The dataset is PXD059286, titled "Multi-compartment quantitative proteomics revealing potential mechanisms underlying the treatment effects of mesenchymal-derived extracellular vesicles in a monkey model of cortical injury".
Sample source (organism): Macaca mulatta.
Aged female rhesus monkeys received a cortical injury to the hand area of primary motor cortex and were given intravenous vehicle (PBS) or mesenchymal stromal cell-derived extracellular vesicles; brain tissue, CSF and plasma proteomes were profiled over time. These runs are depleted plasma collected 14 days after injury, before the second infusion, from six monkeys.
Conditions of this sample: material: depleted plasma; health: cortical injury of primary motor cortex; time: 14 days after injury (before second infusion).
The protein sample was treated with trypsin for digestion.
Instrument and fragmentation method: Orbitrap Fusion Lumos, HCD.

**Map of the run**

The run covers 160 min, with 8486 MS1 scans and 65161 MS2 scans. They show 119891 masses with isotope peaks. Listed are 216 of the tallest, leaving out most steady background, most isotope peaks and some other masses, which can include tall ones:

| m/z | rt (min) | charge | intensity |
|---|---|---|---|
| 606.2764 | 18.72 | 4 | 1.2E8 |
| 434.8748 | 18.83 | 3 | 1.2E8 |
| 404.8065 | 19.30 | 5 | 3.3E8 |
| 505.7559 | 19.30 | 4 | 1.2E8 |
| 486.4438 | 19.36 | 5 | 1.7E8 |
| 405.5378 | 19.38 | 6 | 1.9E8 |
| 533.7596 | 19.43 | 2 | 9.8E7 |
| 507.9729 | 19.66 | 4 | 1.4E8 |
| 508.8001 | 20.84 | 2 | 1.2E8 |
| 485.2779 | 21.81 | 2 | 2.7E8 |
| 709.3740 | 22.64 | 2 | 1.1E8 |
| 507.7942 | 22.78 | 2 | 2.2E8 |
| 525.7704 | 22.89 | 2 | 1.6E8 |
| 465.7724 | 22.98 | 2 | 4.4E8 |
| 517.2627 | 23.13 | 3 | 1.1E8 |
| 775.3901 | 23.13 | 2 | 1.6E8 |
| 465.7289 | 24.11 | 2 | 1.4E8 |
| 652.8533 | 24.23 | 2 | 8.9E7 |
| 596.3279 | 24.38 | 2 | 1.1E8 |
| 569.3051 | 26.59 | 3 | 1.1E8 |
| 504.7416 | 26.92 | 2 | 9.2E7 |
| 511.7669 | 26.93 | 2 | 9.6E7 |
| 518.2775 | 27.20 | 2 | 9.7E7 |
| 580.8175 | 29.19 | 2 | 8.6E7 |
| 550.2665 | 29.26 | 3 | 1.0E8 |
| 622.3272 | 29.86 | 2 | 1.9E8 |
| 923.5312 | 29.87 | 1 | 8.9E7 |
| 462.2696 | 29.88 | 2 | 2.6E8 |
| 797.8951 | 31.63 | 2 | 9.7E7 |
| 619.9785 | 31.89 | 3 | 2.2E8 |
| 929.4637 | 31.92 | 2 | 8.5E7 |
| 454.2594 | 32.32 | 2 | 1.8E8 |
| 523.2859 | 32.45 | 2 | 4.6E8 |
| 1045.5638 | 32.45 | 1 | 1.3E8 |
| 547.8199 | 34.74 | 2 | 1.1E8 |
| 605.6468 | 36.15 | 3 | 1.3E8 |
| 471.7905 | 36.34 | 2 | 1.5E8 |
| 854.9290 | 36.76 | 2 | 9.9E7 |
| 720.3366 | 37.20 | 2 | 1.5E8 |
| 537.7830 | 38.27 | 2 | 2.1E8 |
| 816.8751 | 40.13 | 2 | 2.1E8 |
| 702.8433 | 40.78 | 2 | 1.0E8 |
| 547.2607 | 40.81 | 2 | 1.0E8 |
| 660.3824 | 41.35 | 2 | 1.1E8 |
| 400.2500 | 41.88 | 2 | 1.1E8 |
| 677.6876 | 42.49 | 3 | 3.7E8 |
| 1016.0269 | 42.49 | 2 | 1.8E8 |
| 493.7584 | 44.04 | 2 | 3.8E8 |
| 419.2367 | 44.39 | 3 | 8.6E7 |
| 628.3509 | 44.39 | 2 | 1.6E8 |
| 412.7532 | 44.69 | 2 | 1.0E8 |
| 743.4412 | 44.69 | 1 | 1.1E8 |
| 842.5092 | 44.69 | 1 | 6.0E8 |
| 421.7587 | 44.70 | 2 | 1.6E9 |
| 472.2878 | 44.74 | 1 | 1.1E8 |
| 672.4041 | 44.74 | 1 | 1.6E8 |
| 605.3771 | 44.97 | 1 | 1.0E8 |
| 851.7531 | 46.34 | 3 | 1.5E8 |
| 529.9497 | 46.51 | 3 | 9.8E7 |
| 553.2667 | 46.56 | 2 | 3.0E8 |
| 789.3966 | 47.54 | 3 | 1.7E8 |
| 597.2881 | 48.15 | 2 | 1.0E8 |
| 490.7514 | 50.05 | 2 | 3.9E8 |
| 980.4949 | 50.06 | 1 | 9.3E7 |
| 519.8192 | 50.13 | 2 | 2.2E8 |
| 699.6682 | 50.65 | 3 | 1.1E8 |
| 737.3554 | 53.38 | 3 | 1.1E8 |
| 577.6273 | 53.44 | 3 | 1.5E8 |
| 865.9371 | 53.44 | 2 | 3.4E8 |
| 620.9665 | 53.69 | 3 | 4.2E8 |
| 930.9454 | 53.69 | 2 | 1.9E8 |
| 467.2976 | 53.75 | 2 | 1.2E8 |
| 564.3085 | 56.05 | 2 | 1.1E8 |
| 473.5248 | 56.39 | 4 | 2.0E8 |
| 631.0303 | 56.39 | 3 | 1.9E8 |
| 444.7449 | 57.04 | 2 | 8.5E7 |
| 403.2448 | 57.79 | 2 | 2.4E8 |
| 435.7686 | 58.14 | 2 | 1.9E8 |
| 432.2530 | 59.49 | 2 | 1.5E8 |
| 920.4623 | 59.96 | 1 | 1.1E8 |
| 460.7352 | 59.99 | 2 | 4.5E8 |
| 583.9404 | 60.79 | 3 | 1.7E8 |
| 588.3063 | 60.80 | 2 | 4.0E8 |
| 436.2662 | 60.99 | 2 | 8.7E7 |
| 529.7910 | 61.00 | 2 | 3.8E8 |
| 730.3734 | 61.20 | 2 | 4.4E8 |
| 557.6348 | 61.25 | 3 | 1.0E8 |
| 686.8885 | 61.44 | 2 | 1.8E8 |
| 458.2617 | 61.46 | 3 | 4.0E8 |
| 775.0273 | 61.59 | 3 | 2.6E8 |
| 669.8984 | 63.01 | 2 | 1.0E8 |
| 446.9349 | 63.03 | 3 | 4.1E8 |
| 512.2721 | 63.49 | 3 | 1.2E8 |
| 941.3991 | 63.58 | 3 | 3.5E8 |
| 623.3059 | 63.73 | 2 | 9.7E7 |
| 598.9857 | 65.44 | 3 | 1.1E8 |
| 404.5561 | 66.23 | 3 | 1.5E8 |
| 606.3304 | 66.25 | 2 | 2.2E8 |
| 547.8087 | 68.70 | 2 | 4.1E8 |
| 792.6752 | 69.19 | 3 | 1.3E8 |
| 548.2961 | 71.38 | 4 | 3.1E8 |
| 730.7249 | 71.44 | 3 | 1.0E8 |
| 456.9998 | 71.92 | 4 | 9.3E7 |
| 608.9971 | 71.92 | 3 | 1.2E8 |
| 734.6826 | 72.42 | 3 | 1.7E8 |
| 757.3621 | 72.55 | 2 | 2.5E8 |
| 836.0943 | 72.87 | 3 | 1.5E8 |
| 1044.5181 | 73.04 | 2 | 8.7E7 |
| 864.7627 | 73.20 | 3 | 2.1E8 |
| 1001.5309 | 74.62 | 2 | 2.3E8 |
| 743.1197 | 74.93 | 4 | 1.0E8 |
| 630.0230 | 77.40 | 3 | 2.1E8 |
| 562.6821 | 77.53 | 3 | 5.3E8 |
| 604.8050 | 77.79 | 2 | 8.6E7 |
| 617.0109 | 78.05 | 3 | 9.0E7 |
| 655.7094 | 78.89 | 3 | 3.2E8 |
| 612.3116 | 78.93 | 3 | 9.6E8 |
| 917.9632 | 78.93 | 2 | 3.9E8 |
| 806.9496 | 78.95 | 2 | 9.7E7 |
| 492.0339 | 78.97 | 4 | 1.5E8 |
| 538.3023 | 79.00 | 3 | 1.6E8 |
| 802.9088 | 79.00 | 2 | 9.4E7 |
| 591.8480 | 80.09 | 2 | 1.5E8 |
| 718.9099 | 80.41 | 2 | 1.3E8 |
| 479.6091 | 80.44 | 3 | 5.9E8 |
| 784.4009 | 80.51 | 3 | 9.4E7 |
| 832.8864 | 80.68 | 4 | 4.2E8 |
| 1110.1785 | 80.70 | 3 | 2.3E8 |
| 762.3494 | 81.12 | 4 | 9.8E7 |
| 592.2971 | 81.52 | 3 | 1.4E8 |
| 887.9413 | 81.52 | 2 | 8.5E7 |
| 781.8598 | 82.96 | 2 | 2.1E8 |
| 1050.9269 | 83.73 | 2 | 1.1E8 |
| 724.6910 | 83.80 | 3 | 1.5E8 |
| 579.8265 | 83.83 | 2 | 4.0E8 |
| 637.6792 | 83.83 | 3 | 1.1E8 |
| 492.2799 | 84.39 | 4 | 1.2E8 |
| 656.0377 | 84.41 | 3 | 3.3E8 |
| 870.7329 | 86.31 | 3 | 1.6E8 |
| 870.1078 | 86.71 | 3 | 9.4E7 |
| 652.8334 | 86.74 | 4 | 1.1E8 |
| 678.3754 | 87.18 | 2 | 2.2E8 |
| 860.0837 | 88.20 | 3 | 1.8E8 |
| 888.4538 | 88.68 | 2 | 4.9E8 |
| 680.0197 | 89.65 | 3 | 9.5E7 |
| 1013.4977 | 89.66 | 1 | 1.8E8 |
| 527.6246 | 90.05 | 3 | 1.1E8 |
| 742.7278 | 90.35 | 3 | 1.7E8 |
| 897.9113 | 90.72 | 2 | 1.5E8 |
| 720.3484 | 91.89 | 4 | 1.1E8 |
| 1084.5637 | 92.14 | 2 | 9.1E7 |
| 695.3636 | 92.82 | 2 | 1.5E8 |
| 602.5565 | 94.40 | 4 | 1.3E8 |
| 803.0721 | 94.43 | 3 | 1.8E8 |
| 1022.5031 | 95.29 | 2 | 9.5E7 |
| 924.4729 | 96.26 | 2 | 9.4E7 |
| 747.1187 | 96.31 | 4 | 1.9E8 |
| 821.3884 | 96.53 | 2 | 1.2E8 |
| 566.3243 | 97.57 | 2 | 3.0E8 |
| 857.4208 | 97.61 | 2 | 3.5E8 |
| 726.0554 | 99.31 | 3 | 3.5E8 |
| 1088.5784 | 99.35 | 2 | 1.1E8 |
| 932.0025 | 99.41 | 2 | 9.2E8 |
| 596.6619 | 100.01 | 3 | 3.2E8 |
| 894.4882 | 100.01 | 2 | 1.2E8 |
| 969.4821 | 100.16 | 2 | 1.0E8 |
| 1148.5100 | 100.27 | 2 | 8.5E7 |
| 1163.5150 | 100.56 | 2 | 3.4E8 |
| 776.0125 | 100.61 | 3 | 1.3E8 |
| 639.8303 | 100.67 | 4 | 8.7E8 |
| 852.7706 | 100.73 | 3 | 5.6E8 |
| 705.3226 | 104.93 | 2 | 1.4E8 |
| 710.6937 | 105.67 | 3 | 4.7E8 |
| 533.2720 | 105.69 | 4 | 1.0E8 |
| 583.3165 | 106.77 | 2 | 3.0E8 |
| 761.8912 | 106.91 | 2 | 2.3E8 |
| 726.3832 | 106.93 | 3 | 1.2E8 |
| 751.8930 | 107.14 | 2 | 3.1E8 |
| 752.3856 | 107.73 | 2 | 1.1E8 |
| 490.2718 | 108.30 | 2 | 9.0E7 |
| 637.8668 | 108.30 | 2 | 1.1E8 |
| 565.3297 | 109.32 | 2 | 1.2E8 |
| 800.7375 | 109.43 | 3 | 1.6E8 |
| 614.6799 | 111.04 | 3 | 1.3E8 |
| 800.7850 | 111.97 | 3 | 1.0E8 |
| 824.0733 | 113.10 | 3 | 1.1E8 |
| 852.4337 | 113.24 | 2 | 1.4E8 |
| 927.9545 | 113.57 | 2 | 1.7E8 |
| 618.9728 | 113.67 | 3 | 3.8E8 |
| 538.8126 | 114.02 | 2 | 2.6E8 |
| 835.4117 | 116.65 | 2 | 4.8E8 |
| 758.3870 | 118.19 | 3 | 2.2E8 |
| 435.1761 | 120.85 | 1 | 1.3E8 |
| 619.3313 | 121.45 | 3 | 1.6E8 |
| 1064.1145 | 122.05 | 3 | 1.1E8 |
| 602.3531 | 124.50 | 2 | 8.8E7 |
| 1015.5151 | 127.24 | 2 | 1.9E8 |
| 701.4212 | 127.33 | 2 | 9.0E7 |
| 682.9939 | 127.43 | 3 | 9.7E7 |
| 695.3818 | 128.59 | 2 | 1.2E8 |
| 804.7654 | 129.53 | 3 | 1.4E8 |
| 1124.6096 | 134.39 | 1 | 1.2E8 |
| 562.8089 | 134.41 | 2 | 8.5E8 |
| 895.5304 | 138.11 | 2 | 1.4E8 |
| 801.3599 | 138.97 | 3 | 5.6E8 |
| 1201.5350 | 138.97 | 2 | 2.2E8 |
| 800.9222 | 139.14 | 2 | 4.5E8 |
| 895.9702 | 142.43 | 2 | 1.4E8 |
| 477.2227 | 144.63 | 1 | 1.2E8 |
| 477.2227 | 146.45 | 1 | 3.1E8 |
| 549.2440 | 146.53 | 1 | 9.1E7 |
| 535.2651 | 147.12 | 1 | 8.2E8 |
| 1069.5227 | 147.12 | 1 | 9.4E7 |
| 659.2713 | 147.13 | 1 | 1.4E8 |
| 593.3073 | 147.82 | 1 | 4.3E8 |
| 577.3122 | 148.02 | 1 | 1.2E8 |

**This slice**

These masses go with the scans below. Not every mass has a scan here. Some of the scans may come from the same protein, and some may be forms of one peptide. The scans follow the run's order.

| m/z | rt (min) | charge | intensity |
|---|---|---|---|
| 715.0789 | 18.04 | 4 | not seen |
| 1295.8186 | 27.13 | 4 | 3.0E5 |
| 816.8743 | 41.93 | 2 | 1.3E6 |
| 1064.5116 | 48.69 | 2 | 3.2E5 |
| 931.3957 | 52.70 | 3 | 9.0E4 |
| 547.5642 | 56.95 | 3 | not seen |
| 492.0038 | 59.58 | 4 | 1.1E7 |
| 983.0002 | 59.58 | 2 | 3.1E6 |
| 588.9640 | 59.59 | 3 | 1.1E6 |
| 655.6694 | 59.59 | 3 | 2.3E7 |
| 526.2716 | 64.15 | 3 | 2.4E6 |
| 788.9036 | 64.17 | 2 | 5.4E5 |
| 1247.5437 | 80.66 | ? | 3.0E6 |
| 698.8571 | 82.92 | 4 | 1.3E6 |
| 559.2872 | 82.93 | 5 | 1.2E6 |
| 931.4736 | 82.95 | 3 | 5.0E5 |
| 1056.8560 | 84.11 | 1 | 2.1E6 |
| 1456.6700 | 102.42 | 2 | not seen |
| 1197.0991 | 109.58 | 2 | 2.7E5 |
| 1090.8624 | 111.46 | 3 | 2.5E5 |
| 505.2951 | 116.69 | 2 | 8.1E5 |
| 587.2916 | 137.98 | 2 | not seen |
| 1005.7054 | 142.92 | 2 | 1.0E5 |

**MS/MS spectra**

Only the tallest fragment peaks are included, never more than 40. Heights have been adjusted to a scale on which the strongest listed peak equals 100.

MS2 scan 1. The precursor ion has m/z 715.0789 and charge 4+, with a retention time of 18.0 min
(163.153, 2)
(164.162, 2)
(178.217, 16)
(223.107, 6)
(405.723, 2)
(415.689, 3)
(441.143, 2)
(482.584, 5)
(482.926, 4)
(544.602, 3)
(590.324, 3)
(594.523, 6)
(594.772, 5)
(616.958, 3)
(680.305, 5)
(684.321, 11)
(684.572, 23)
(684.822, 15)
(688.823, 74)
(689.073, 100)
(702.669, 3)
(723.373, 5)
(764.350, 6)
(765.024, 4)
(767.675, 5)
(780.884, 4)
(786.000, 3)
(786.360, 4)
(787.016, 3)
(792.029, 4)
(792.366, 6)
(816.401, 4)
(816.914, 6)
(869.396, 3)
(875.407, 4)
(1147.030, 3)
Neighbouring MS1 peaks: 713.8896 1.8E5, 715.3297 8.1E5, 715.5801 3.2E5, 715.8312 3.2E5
Interpretation: unassigned

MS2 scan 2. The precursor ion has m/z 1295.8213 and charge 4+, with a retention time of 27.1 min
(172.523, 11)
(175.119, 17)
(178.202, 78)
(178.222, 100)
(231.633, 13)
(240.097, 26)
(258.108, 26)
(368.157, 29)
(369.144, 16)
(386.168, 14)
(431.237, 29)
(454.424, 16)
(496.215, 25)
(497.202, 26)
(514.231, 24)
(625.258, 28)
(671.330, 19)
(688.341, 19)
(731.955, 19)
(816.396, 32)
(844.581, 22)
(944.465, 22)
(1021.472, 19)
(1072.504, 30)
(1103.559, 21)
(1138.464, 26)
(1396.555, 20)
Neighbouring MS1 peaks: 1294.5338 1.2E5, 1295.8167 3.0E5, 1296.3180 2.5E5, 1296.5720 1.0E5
Interpretation: EQQQEQQQEQEQEQQQEQQQQQEQQQEQQQEQQQQQEQQR selected as M+1
Assignment confidence: toss-up
Assignments: [(175.12, "y1"), (431.24, "y3"), (688.34, "y5"), (816.40, "y6"), (944.47, "y7"), (1072.50, "y8"), (258.11, "b2"), (386.17, "b3"), (514.23, "b4"), (240.10, "b2-H2O"), (368.16, "b3-H2O"), (369.14, "b3-NH3"), (496.22, "b4-H2O"), (497.20, "b4-NH3"), (625.26, "b5-H2O"), (1138.46, "b9-H2O"), (1396.56, "b11-NH3")]

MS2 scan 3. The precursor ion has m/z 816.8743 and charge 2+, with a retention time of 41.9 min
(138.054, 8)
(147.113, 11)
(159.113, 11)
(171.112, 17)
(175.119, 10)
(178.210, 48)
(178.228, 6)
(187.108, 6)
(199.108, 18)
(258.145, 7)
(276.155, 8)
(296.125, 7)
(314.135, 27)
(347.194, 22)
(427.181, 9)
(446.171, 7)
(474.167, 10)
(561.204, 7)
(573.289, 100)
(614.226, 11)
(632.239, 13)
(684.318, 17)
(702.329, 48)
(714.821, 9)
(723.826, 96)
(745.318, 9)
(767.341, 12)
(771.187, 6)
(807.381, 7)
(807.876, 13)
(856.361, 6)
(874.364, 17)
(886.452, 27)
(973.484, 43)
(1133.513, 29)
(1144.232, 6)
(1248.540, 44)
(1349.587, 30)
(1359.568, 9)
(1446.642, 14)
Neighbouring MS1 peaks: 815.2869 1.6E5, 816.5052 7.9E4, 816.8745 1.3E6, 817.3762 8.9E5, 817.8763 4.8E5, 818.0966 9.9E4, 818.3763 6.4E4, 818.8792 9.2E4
Interpretation: no confident match

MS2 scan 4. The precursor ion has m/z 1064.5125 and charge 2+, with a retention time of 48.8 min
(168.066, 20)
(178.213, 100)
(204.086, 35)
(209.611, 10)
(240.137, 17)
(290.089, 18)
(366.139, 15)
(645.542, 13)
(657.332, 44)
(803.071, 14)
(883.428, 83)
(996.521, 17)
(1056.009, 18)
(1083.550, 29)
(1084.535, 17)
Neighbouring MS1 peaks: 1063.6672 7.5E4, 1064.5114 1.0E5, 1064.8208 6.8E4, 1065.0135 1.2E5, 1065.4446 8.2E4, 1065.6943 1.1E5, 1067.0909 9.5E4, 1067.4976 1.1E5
Interpretation: EKESQDNTLSLPEPEQQR
Assignment confidence: toss-up
Assignments: [(657.33, "y5"), (883.43, "y7"), (996.52, "y8"), (1083.55, "y9"), (240.14, "b2-H2O"), (1056.01, "precursor-NH3++")]

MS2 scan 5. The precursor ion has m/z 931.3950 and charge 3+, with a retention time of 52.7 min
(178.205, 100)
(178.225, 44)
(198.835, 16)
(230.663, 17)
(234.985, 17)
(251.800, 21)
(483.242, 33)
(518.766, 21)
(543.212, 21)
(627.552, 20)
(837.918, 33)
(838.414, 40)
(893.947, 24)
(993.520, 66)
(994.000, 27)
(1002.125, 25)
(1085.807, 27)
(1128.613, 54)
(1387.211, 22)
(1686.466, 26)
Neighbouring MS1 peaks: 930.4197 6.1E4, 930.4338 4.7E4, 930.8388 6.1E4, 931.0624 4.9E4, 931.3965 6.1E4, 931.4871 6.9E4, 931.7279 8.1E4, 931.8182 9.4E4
Interpretation: not identified

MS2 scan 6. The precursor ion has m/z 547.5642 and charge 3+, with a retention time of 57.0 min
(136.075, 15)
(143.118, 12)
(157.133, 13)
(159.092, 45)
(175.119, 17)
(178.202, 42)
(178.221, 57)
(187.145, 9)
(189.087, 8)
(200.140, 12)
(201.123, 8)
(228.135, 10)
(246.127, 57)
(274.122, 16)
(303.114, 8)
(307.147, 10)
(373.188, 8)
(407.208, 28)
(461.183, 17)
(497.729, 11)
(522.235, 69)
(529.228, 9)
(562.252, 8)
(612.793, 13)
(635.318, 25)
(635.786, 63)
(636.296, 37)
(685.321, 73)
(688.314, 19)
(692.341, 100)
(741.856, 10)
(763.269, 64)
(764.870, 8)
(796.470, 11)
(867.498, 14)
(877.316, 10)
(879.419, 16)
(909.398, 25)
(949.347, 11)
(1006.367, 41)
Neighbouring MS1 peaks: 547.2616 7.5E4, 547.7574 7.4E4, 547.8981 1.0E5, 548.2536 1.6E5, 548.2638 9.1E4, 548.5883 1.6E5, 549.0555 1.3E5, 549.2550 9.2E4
Interpretation: SERC(+57.02)DDWGLDTMR
Assignment confidence: near certain
Assignments: [(175.12, "y1"), (407.21, "y3"), (522.24, "y4"), (635.32, "y5"), (692.34, "y6"), (373.19, "b3"), (763.27, "b6"), (949.35, "b7"), (1006.37, "b8"), (189.09, "a2"), (159.09, "Imm-W")]

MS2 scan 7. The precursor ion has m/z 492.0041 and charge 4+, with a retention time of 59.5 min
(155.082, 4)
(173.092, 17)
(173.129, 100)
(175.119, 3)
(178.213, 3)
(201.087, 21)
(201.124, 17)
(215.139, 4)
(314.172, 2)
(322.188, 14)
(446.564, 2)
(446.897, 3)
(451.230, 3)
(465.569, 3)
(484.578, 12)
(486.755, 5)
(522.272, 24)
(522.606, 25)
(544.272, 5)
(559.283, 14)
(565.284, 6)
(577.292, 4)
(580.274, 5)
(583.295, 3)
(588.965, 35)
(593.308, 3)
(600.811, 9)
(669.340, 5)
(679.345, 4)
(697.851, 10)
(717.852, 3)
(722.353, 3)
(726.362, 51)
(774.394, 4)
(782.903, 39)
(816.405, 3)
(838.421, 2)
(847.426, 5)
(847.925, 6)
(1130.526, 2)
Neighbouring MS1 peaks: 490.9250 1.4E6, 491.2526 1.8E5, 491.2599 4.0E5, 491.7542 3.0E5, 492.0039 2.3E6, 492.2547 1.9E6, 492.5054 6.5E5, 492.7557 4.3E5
Interpretation: SLAELGGHLDRHVEEFR
Assignment confidence: near certain
Assignments: [(175.12, "y1"), (322.19, "y2"), (451.23, "y3"), (580.27, "y4"), (679.35, "y5"), (816.41, "y6"), (486.76, "y7++"), (544.27, "y8++"), (600.81, "y9++"), (669.34, "y10++"), (446.56, "y10+++"), (697.85, "y11++"), (465.57, "y11+++"), (726.36, "y12++"), (484.58, "y12+++"), (782.90, "y13++"), (522.27, "y13+++"), (847.43, "y14++"), (565.28, "y14+++"), (588.97, "y15+++"), (201.12, "b2"), (717.85, "y12-NH3++"), (774.39, "y13-NH3++"), (838.42, "y14-H2O++"), (173.13, "a2"), (173.09, "internal AE-CO"), (201.09, "internal AE"), (314.17, "internal LAE"), (446.90, "y10+++ iso1"), (522.61, "y13+++ iso1"), (847.93, "y14++ iso1")]

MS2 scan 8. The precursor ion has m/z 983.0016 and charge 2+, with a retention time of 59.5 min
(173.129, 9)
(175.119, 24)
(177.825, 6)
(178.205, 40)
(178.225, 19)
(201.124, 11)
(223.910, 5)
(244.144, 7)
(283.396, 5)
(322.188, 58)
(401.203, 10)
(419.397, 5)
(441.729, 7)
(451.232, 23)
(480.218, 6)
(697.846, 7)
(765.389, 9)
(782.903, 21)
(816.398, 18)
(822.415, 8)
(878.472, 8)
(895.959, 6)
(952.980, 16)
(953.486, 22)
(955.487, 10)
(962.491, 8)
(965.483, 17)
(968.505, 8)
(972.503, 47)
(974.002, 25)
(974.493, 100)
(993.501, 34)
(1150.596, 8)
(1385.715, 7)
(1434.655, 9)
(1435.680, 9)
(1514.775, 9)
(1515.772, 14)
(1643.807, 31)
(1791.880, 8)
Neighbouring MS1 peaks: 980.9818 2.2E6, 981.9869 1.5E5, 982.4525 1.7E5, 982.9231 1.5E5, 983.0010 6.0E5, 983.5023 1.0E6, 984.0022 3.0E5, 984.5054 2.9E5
The same neutral mass as scan 7, at another charge and at about the same time. Recurring here: scan 7's b2, y1, y2, y3, y6, y11++ and y13++.
Interpretation: SLAELGGHLDRHVEEFR
Assignment confidence: near certain
Assignments: [(175.12, "y1"), (322.19, "y2"), (451.23, "y3"), (816.40, "y6"), (972.50, "y7"), (697.85, "y11++"), (782.90, "y13++"), (201.12, "b2"), (401.20, "b4"), (765.39, "b8"), (878.47, "b9"), (993.50, "b10"), (1385.72, "b13"), (1514.78, "b14"), (1643.81, "b15"), (822.42, "b15++"), (955.49, "y7-NH3"), (173.13, "a2"), (974.00, "precursor-H2O++"), (974.49, "precursor-NH3++"), (1515.77, "b14 iso1")]

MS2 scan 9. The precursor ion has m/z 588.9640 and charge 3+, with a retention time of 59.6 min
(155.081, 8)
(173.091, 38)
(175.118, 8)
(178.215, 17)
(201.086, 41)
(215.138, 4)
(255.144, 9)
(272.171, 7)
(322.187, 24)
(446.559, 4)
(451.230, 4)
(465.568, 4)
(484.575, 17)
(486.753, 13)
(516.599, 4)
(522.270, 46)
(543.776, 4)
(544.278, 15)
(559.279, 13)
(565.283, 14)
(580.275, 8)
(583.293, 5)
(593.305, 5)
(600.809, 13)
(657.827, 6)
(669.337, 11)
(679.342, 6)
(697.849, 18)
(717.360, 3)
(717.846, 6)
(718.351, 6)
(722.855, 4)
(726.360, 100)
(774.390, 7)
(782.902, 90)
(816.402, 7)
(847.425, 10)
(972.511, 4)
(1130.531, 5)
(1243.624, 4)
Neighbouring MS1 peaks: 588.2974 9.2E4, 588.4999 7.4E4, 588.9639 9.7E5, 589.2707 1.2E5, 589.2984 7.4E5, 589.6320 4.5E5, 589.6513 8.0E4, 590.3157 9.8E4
Relative to scan 7, the neutral mass is about 200.12 Da lighter. The two peak together, so the shorter may have broken off the longer in the ion source. The peaks in common include scan 7's y10++, y11++, y12++, y12+++, y13++, y13+++, y14++ and y14+++.
Interpretation: AELGGHLDRHVEEFR
Assignment confidence: near certain
Assignments: [(175.12, "y1"), (322.19, "y2"), (451.23, "y3"), (580.28, "y4"), (679.34, "y5"), (816.40, "y6"), (972.51, "y7"), (486.75, "y7++"), (600.81, "y9++"), (669.34, "y10++"), (697.85, "y11++"), (726.36, "y12++"), (484.58, "y12+++"), (782.90, "y13++"), (522.27, "y13+++"), (847.43, "y14++"), (565.28, "y14+++"), (201.09, "b2"), (543.78, "b10++"), (593.31, "b11++"), (657.83, "b12++"), (717.36, "y12-H2O++"), (717.85, "y12-NH3++"), (774.39, "y13-NH3++"), (173.09, "a2"), (583.29, "precursor-NH3+++"), (718.35, "y12-NH3++ iso1")]

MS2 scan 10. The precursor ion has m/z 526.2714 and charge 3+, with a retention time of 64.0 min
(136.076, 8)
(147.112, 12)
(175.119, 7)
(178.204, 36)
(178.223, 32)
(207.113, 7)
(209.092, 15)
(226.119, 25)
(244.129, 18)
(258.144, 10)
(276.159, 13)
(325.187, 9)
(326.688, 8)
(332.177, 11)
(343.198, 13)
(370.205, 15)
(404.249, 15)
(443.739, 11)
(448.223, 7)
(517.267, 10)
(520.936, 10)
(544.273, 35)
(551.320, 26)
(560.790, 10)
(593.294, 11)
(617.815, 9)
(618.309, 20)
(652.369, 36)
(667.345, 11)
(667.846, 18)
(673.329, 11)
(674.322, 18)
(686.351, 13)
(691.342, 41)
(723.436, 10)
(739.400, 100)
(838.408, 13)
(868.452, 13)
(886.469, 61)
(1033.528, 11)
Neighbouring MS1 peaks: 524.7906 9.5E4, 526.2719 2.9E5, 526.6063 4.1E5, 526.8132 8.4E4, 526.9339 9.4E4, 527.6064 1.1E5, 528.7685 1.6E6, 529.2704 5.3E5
Interpretation: DKVNSFFSTFKEK
Assignment confidence: near certain
Assignments: [(147.11, "y1"), (276.16, "y2"), (404.25, "y3"), (551.32, "y4"), (652.37, "y5"), (326.69, "y5++"), (739.40, "y6"), (370.21, "y6++"), (886.47, "y7"), (443.74, "y7++"), (1033.53, "y8"), (517.27, "y8++"), (560.79, "y9++"), (617.82, "y10++"), (667.35, "y11++"), (244.13, "b2"), (343.20, "b3"), (544.27, "b5"), (691.34, "b6"), (838.41, "b7"), (258.14, "y2-H2O"), (868.45, "y7-H2O"), (226.12, "b2-H2O"), (325.19, "b3-H2O"), (673.33, "b6-H2O"), (674.32, "b6-NH3"), (448.22, "internal VNSF")]

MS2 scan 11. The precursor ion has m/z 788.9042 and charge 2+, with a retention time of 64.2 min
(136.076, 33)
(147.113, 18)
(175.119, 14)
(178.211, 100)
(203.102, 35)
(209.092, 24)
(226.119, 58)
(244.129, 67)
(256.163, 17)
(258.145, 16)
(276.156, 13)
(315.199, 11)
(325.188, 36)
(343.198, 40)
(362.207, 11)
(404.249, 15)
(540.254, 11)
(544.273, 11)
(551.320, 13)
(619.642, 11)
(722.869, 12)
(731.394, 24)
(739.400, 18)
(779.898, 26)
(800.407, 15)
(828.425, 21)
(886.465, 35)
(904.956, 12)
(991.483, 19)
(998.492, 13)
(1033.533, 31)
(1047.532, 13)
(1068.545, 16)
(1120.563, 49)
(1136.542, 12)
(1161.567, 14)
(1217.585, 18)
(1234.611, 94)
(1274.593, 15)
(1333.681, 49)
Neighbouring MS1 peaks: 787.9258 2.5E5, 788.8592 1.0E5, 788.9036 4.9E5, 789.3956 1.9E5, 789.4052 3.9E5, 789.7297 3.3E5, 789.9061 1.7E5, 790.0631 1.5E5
The same neutral mass as scan 10, at another charge and at about the same time. Recurring here: scan 10's b5, y1, y2, y3, y4, y6, y7 and y8.
Interpretation: DKVNSFFSTFKEK
Assignment confidence: near certain
Assignments: [(147.11, "y1"), (276.16, "y2"), (404.25, "y3"), (551.32, "y4"), (739.40, "y6"), (886.47, "y7"), (1033.53, "y8"), (1120.56, "y9"), (1234.61, "y10"), (1333.68, "y11"), (731.39, "y12++"), (244.13, "b2"), (343.20, "b3"), (544.27, "b5"), (258.15, "y2-H2O"), (1217.59, "y10-NH3"), (226.12, "b2-H2O"), (325.19, "b3-H2O"), (779.90, "precursor-H2O++")]

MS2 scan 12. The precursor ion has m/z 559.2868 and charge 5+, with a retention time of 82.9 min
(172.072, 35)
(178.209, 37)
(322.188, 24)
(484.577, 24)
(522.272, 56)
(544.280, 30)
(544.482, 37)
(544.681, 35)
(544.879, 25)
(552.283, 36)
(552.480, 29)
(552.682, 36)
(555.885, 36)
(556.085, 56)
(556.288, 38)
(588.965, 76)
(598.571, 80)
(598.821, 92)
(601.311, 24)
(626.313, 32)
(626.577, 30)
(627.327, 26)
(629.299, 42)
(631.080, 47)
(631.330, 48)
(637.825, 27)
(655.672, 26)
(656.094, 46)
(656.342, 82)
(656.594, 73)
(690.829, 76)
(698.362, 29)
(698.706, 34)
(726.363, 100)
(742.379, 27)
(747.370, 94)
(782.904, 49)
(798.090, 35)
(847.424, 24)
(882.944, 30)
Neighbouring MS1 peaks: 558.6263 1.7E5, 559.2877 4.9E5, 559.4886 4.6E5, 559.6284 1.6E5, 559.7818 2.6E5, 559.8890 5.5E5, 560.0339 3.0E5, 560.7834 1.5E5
Relative to scan 7, this peptide measures about 827.41 Da heavier. The peaks in common include scan 7's y2, y12++, y12+++, y13++, y13+++, y14++ and y15+++.
Interpretation: GNTEGLQKSLAELGGHLDRHVEEFR
Assignment confidence: very likely
Assignments: [(322.19, "y2"), (726.36, "y12++"), (484.58, "y12+++"), (782.90, "y13++"), (522.27, "y13+++"), (847.42, "y14++"), (882.94, "y15++"), (588.97, "y15+++"), (655.67, "y17+++"), (698.36, "y18+++"), (172.07, "b2"), (555.89, "precursor-NH3^5"), (556.09, "precursor-NH3^5 iso1"), (556.29, "precursor-NH3^5 iso2")]

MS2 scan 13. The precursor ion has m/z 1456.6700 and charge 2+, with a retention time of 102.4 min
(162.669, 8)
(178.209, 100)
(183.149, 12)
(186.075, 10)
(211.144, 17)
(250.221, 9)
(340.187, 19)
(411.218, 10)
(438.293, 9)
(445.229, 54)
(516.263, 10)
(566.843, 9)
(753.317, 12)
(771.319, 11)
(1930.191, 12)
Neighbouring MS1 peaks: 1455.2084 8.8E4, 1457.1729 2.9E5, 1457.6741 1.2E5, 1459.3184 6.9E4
Interpretation: EQQQQEQQQEQQQEQVQMLAPLES
Assignment confidence: toss-up
Assignments: [(445.23, "y4"), (516.26, "y5"), (771.32, "b6"), (753.32, "b6-H2O"), (340.19, "internal PLE")]

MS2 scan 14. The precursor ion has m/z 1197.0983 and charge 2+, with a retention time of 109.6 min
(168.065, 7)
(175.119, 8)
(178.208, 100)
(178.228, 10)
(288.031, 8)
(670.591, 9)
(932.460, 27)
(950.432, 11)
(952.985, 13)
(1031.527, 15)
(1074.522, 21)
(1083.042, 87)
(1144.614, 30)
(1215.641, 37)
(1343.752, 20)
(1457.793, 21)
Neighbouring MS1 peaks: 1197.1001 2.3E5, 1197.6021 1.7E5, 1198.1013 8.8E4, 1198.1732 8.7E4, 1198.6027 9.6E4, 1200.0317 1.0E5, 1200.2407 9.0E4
Interpretation: VEPYGENFNKALVQQMEQLR
Assignment confidence: very likely
Assignments: [(175.12, "y1"), (932.46, "y7"), (1031.53, "y8"), (1144.61, "y9"), (1215.64, "y10"), (1343.75, "y11"), (1457.79, "y12"), (952.99, "y16++"), (1083.04, "y18++"), (1074.52, "y18-NH3++")]

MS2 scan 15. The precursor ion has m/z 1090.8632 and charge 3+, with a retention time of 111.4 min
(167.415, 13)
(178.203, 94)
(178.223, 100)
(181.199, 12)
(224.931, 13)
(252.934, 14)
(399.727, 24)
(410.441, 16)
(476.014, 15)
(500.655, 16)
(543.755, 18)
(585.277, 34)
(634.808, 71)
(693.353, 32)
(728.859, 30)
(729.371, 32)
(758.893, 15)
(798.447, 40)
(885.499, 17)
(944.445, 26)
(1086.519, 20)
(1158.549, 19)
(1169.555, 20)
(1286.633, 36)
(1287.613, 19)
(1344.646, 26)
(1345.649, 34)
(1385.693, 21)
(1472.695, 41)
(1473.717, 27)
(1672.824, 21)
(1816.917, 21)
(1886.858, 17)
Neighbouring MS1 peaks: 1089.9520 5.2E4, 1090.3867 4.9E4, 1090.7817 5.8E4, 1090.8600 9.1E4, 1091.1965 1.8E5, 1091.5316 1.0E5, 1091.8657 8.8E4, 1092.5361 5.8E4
Interpretation: (+42.01)-SAEREVTEAATVVAAAEAGAGEDASSPPAKTER
Assignment confidence: very likely
Assignments: [(798.45, "y7"), (399.73, "y7++"), (1287.61, "y12"), (1344.65, "y13"), (1472.70, "y15"), (944.45, "b8"), (1086.52, "b10"), (543.76, "b10++"), (1286.63, "b12"), (1385.69, "b13"), (693.35, "b13++"), (728.86, "b14++"), (1169.56, "b11-H2O"), (585.28, "b11-H2O++"), (634.81, "b12-H2O++"), (1345.65, "y13 iso1")]

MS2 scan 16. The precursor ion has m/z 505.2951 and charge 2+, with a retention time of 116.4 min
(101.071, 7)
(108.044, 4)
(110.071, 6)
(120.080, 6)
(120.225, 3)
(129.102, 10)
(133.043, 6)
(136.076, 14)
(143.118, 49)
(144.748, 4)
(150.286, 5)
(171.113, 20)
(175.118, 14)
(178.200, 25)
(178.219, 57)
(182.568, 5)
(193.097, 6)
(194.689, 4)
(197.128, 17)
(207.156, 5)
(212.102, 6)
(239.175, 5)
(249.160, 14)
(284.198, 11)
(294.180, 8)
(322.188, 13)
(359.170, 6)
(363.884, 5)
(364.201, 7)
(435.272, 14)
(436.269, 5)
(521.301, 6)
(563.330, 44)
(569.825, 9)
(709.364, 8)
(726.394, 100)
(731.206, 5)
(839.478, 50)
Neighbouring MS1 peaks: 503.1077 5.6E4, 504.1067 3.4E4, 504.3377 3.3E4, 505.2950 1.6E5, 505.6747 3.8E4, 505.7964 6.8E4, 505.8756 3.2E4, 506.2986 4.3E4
Interpretation: GLLYQLFR
Assignment confidence: near certain
Assignments: [(175.12, "y1"), (322.19, "y2"), (435.27, "y3"), (563.33, "y4"), (726.39, "y5"), (839.48, "y6"), (171.11, "b2"), (284.20, "b3"), (709.36, "y5-NH3"), (143.12, "a2"), (101.07, "Imm-Q"), (120.08, "Imm-F"), (136.08, "Imm-Y")]

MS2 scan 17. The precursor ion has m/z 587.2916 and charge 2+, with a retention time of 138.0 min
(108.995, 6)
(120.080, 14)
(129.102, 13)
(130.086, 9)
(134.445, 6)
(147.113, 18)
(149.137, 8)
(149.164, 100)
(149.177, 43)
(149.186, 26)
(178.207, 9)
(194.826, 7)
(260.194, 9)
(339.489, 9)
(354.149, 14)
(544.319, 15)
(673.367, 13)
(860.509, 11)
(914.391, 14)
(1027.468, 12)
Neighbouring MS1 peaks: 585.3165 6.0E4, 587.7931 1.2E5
Interpretation: C(+39.99)PLFEHFLK
Assignment confidence: likely
Assignments: [(147.11, "y1"), (260.19, "y2"), (544.32, "y4"), (673.37, "y5"), (354.15, "b3"), (914.39, "b7"), (1027.47, "b8"), (129.10, "y1-H2O"), (130.09, "y1-NH3"), (120.08, "Imm-F")]

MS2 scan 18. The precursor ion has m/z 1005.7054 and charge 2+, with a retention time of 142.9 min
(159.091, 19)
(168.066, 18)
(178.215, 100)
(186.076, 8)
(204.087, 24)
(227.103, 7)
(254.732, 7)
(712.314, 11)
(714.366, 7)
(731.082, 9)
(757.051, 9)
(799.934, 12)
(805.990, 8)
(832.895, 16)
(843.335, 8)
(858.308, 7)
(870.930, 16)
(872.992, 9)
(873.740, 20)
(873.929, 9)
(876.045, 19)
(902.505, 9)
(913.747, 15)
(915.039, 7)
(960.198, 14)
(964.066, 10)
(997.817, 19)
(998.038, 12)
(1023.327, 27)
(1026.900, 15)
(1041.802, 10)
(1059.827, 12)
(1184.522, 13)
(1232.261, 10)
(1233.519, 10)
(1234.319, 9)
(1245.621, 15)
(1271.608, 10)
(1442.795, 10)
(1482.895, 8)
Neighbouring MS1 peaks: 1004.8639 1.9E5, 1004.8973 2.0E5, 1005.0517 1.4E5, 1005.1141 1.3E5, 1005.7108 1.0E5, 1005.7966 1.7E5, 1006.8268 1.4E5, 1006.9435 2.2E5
Interpretation: no confident match

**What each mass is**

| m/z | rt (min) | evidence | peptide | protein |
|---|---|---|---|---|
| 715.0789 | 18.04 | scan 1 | unassigned | - |
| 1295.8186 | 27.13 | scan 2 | EQQQEQQQEQEQEQQQEQQQQQEQQQEQQQEQQQQQEQQR selected as M+1 (uncertain) | APOA4, if the peptide is right |
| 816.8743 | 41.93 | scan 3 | unassigned | - |
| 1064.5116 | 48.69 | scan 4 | EKESQDNTLSLPEPEQQR (uncertain) | APOA4, if the peptide is right |
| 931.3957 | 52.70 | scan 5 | unassigned | - |
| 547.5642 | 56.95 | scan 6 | SERC(+57.02)DDWGLDTMR | IL1RAP |
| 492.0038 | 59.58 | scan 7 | SLAELGGHLDRHVEEFR | APOA4 |
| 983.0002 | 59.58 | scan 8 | SLAELGGHLDRHVEEFR | APOA4 |
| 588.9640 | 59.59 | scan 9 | AELGGHLDRHVEEFR | APOA4 |
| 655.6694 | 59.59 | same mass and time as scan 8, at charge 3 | SLAELGGHLDRHVEEFR | APOA4 |
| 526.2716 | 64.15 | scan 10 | DKVNSFFSTFKEK | APOA4 |
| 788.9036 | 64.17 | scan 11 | DKVNSFFSTFKEK | APOA4 |
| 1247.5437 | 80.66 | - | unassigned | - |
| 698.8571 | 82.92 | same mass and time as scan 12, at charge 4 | GNTEGLQKSLAELGGHLDRHVEEFR | APOA4 |
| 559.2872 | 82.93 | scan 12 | GNTEGLQKSLAELGGHLDRHVEEFR | APOA4 |
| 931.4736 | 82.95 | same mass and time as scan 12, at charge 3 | GNTEGLQKSLAELGGHLDRHVEEFR | APOA4 |
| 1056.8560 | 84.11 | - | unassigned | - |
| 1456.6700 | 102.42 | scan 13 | EQQQQEQQQEQQQEQVQMLAPLES (uncertain) | APOA4, if the peptide is right |
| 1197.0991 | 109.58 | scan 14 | VEPYGENFNKALVQQMEQLR | APOA4 |
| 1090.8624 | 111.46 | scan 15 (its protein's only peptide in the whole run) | (+42.01)-SAEREVTEAATVVAAAEAGAGEDASSPPAKTER | VAT1 (rests on one peptide) |
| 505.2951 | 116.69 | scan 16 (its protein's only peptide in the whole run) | GLLYQLFR | ERVMER34-1 (rests on one peptide) |
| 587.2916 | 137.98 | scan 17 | C(+39.99)PLFEHFLK (uncertain) | IL1RAP, if the peptide is right |
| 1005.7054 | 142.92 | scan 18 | unassigned | - |

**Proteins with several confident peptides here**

- Scans 7, 8, 9, 10, 11, 12 and 14: 5 peptides of Apolipoprotein A-IV (APOA4, F7FQN6). These scans cover residues 280-304, 307-326 and 349-361 of its 441 residues. Scans 2, 4 and 13 may belong here too.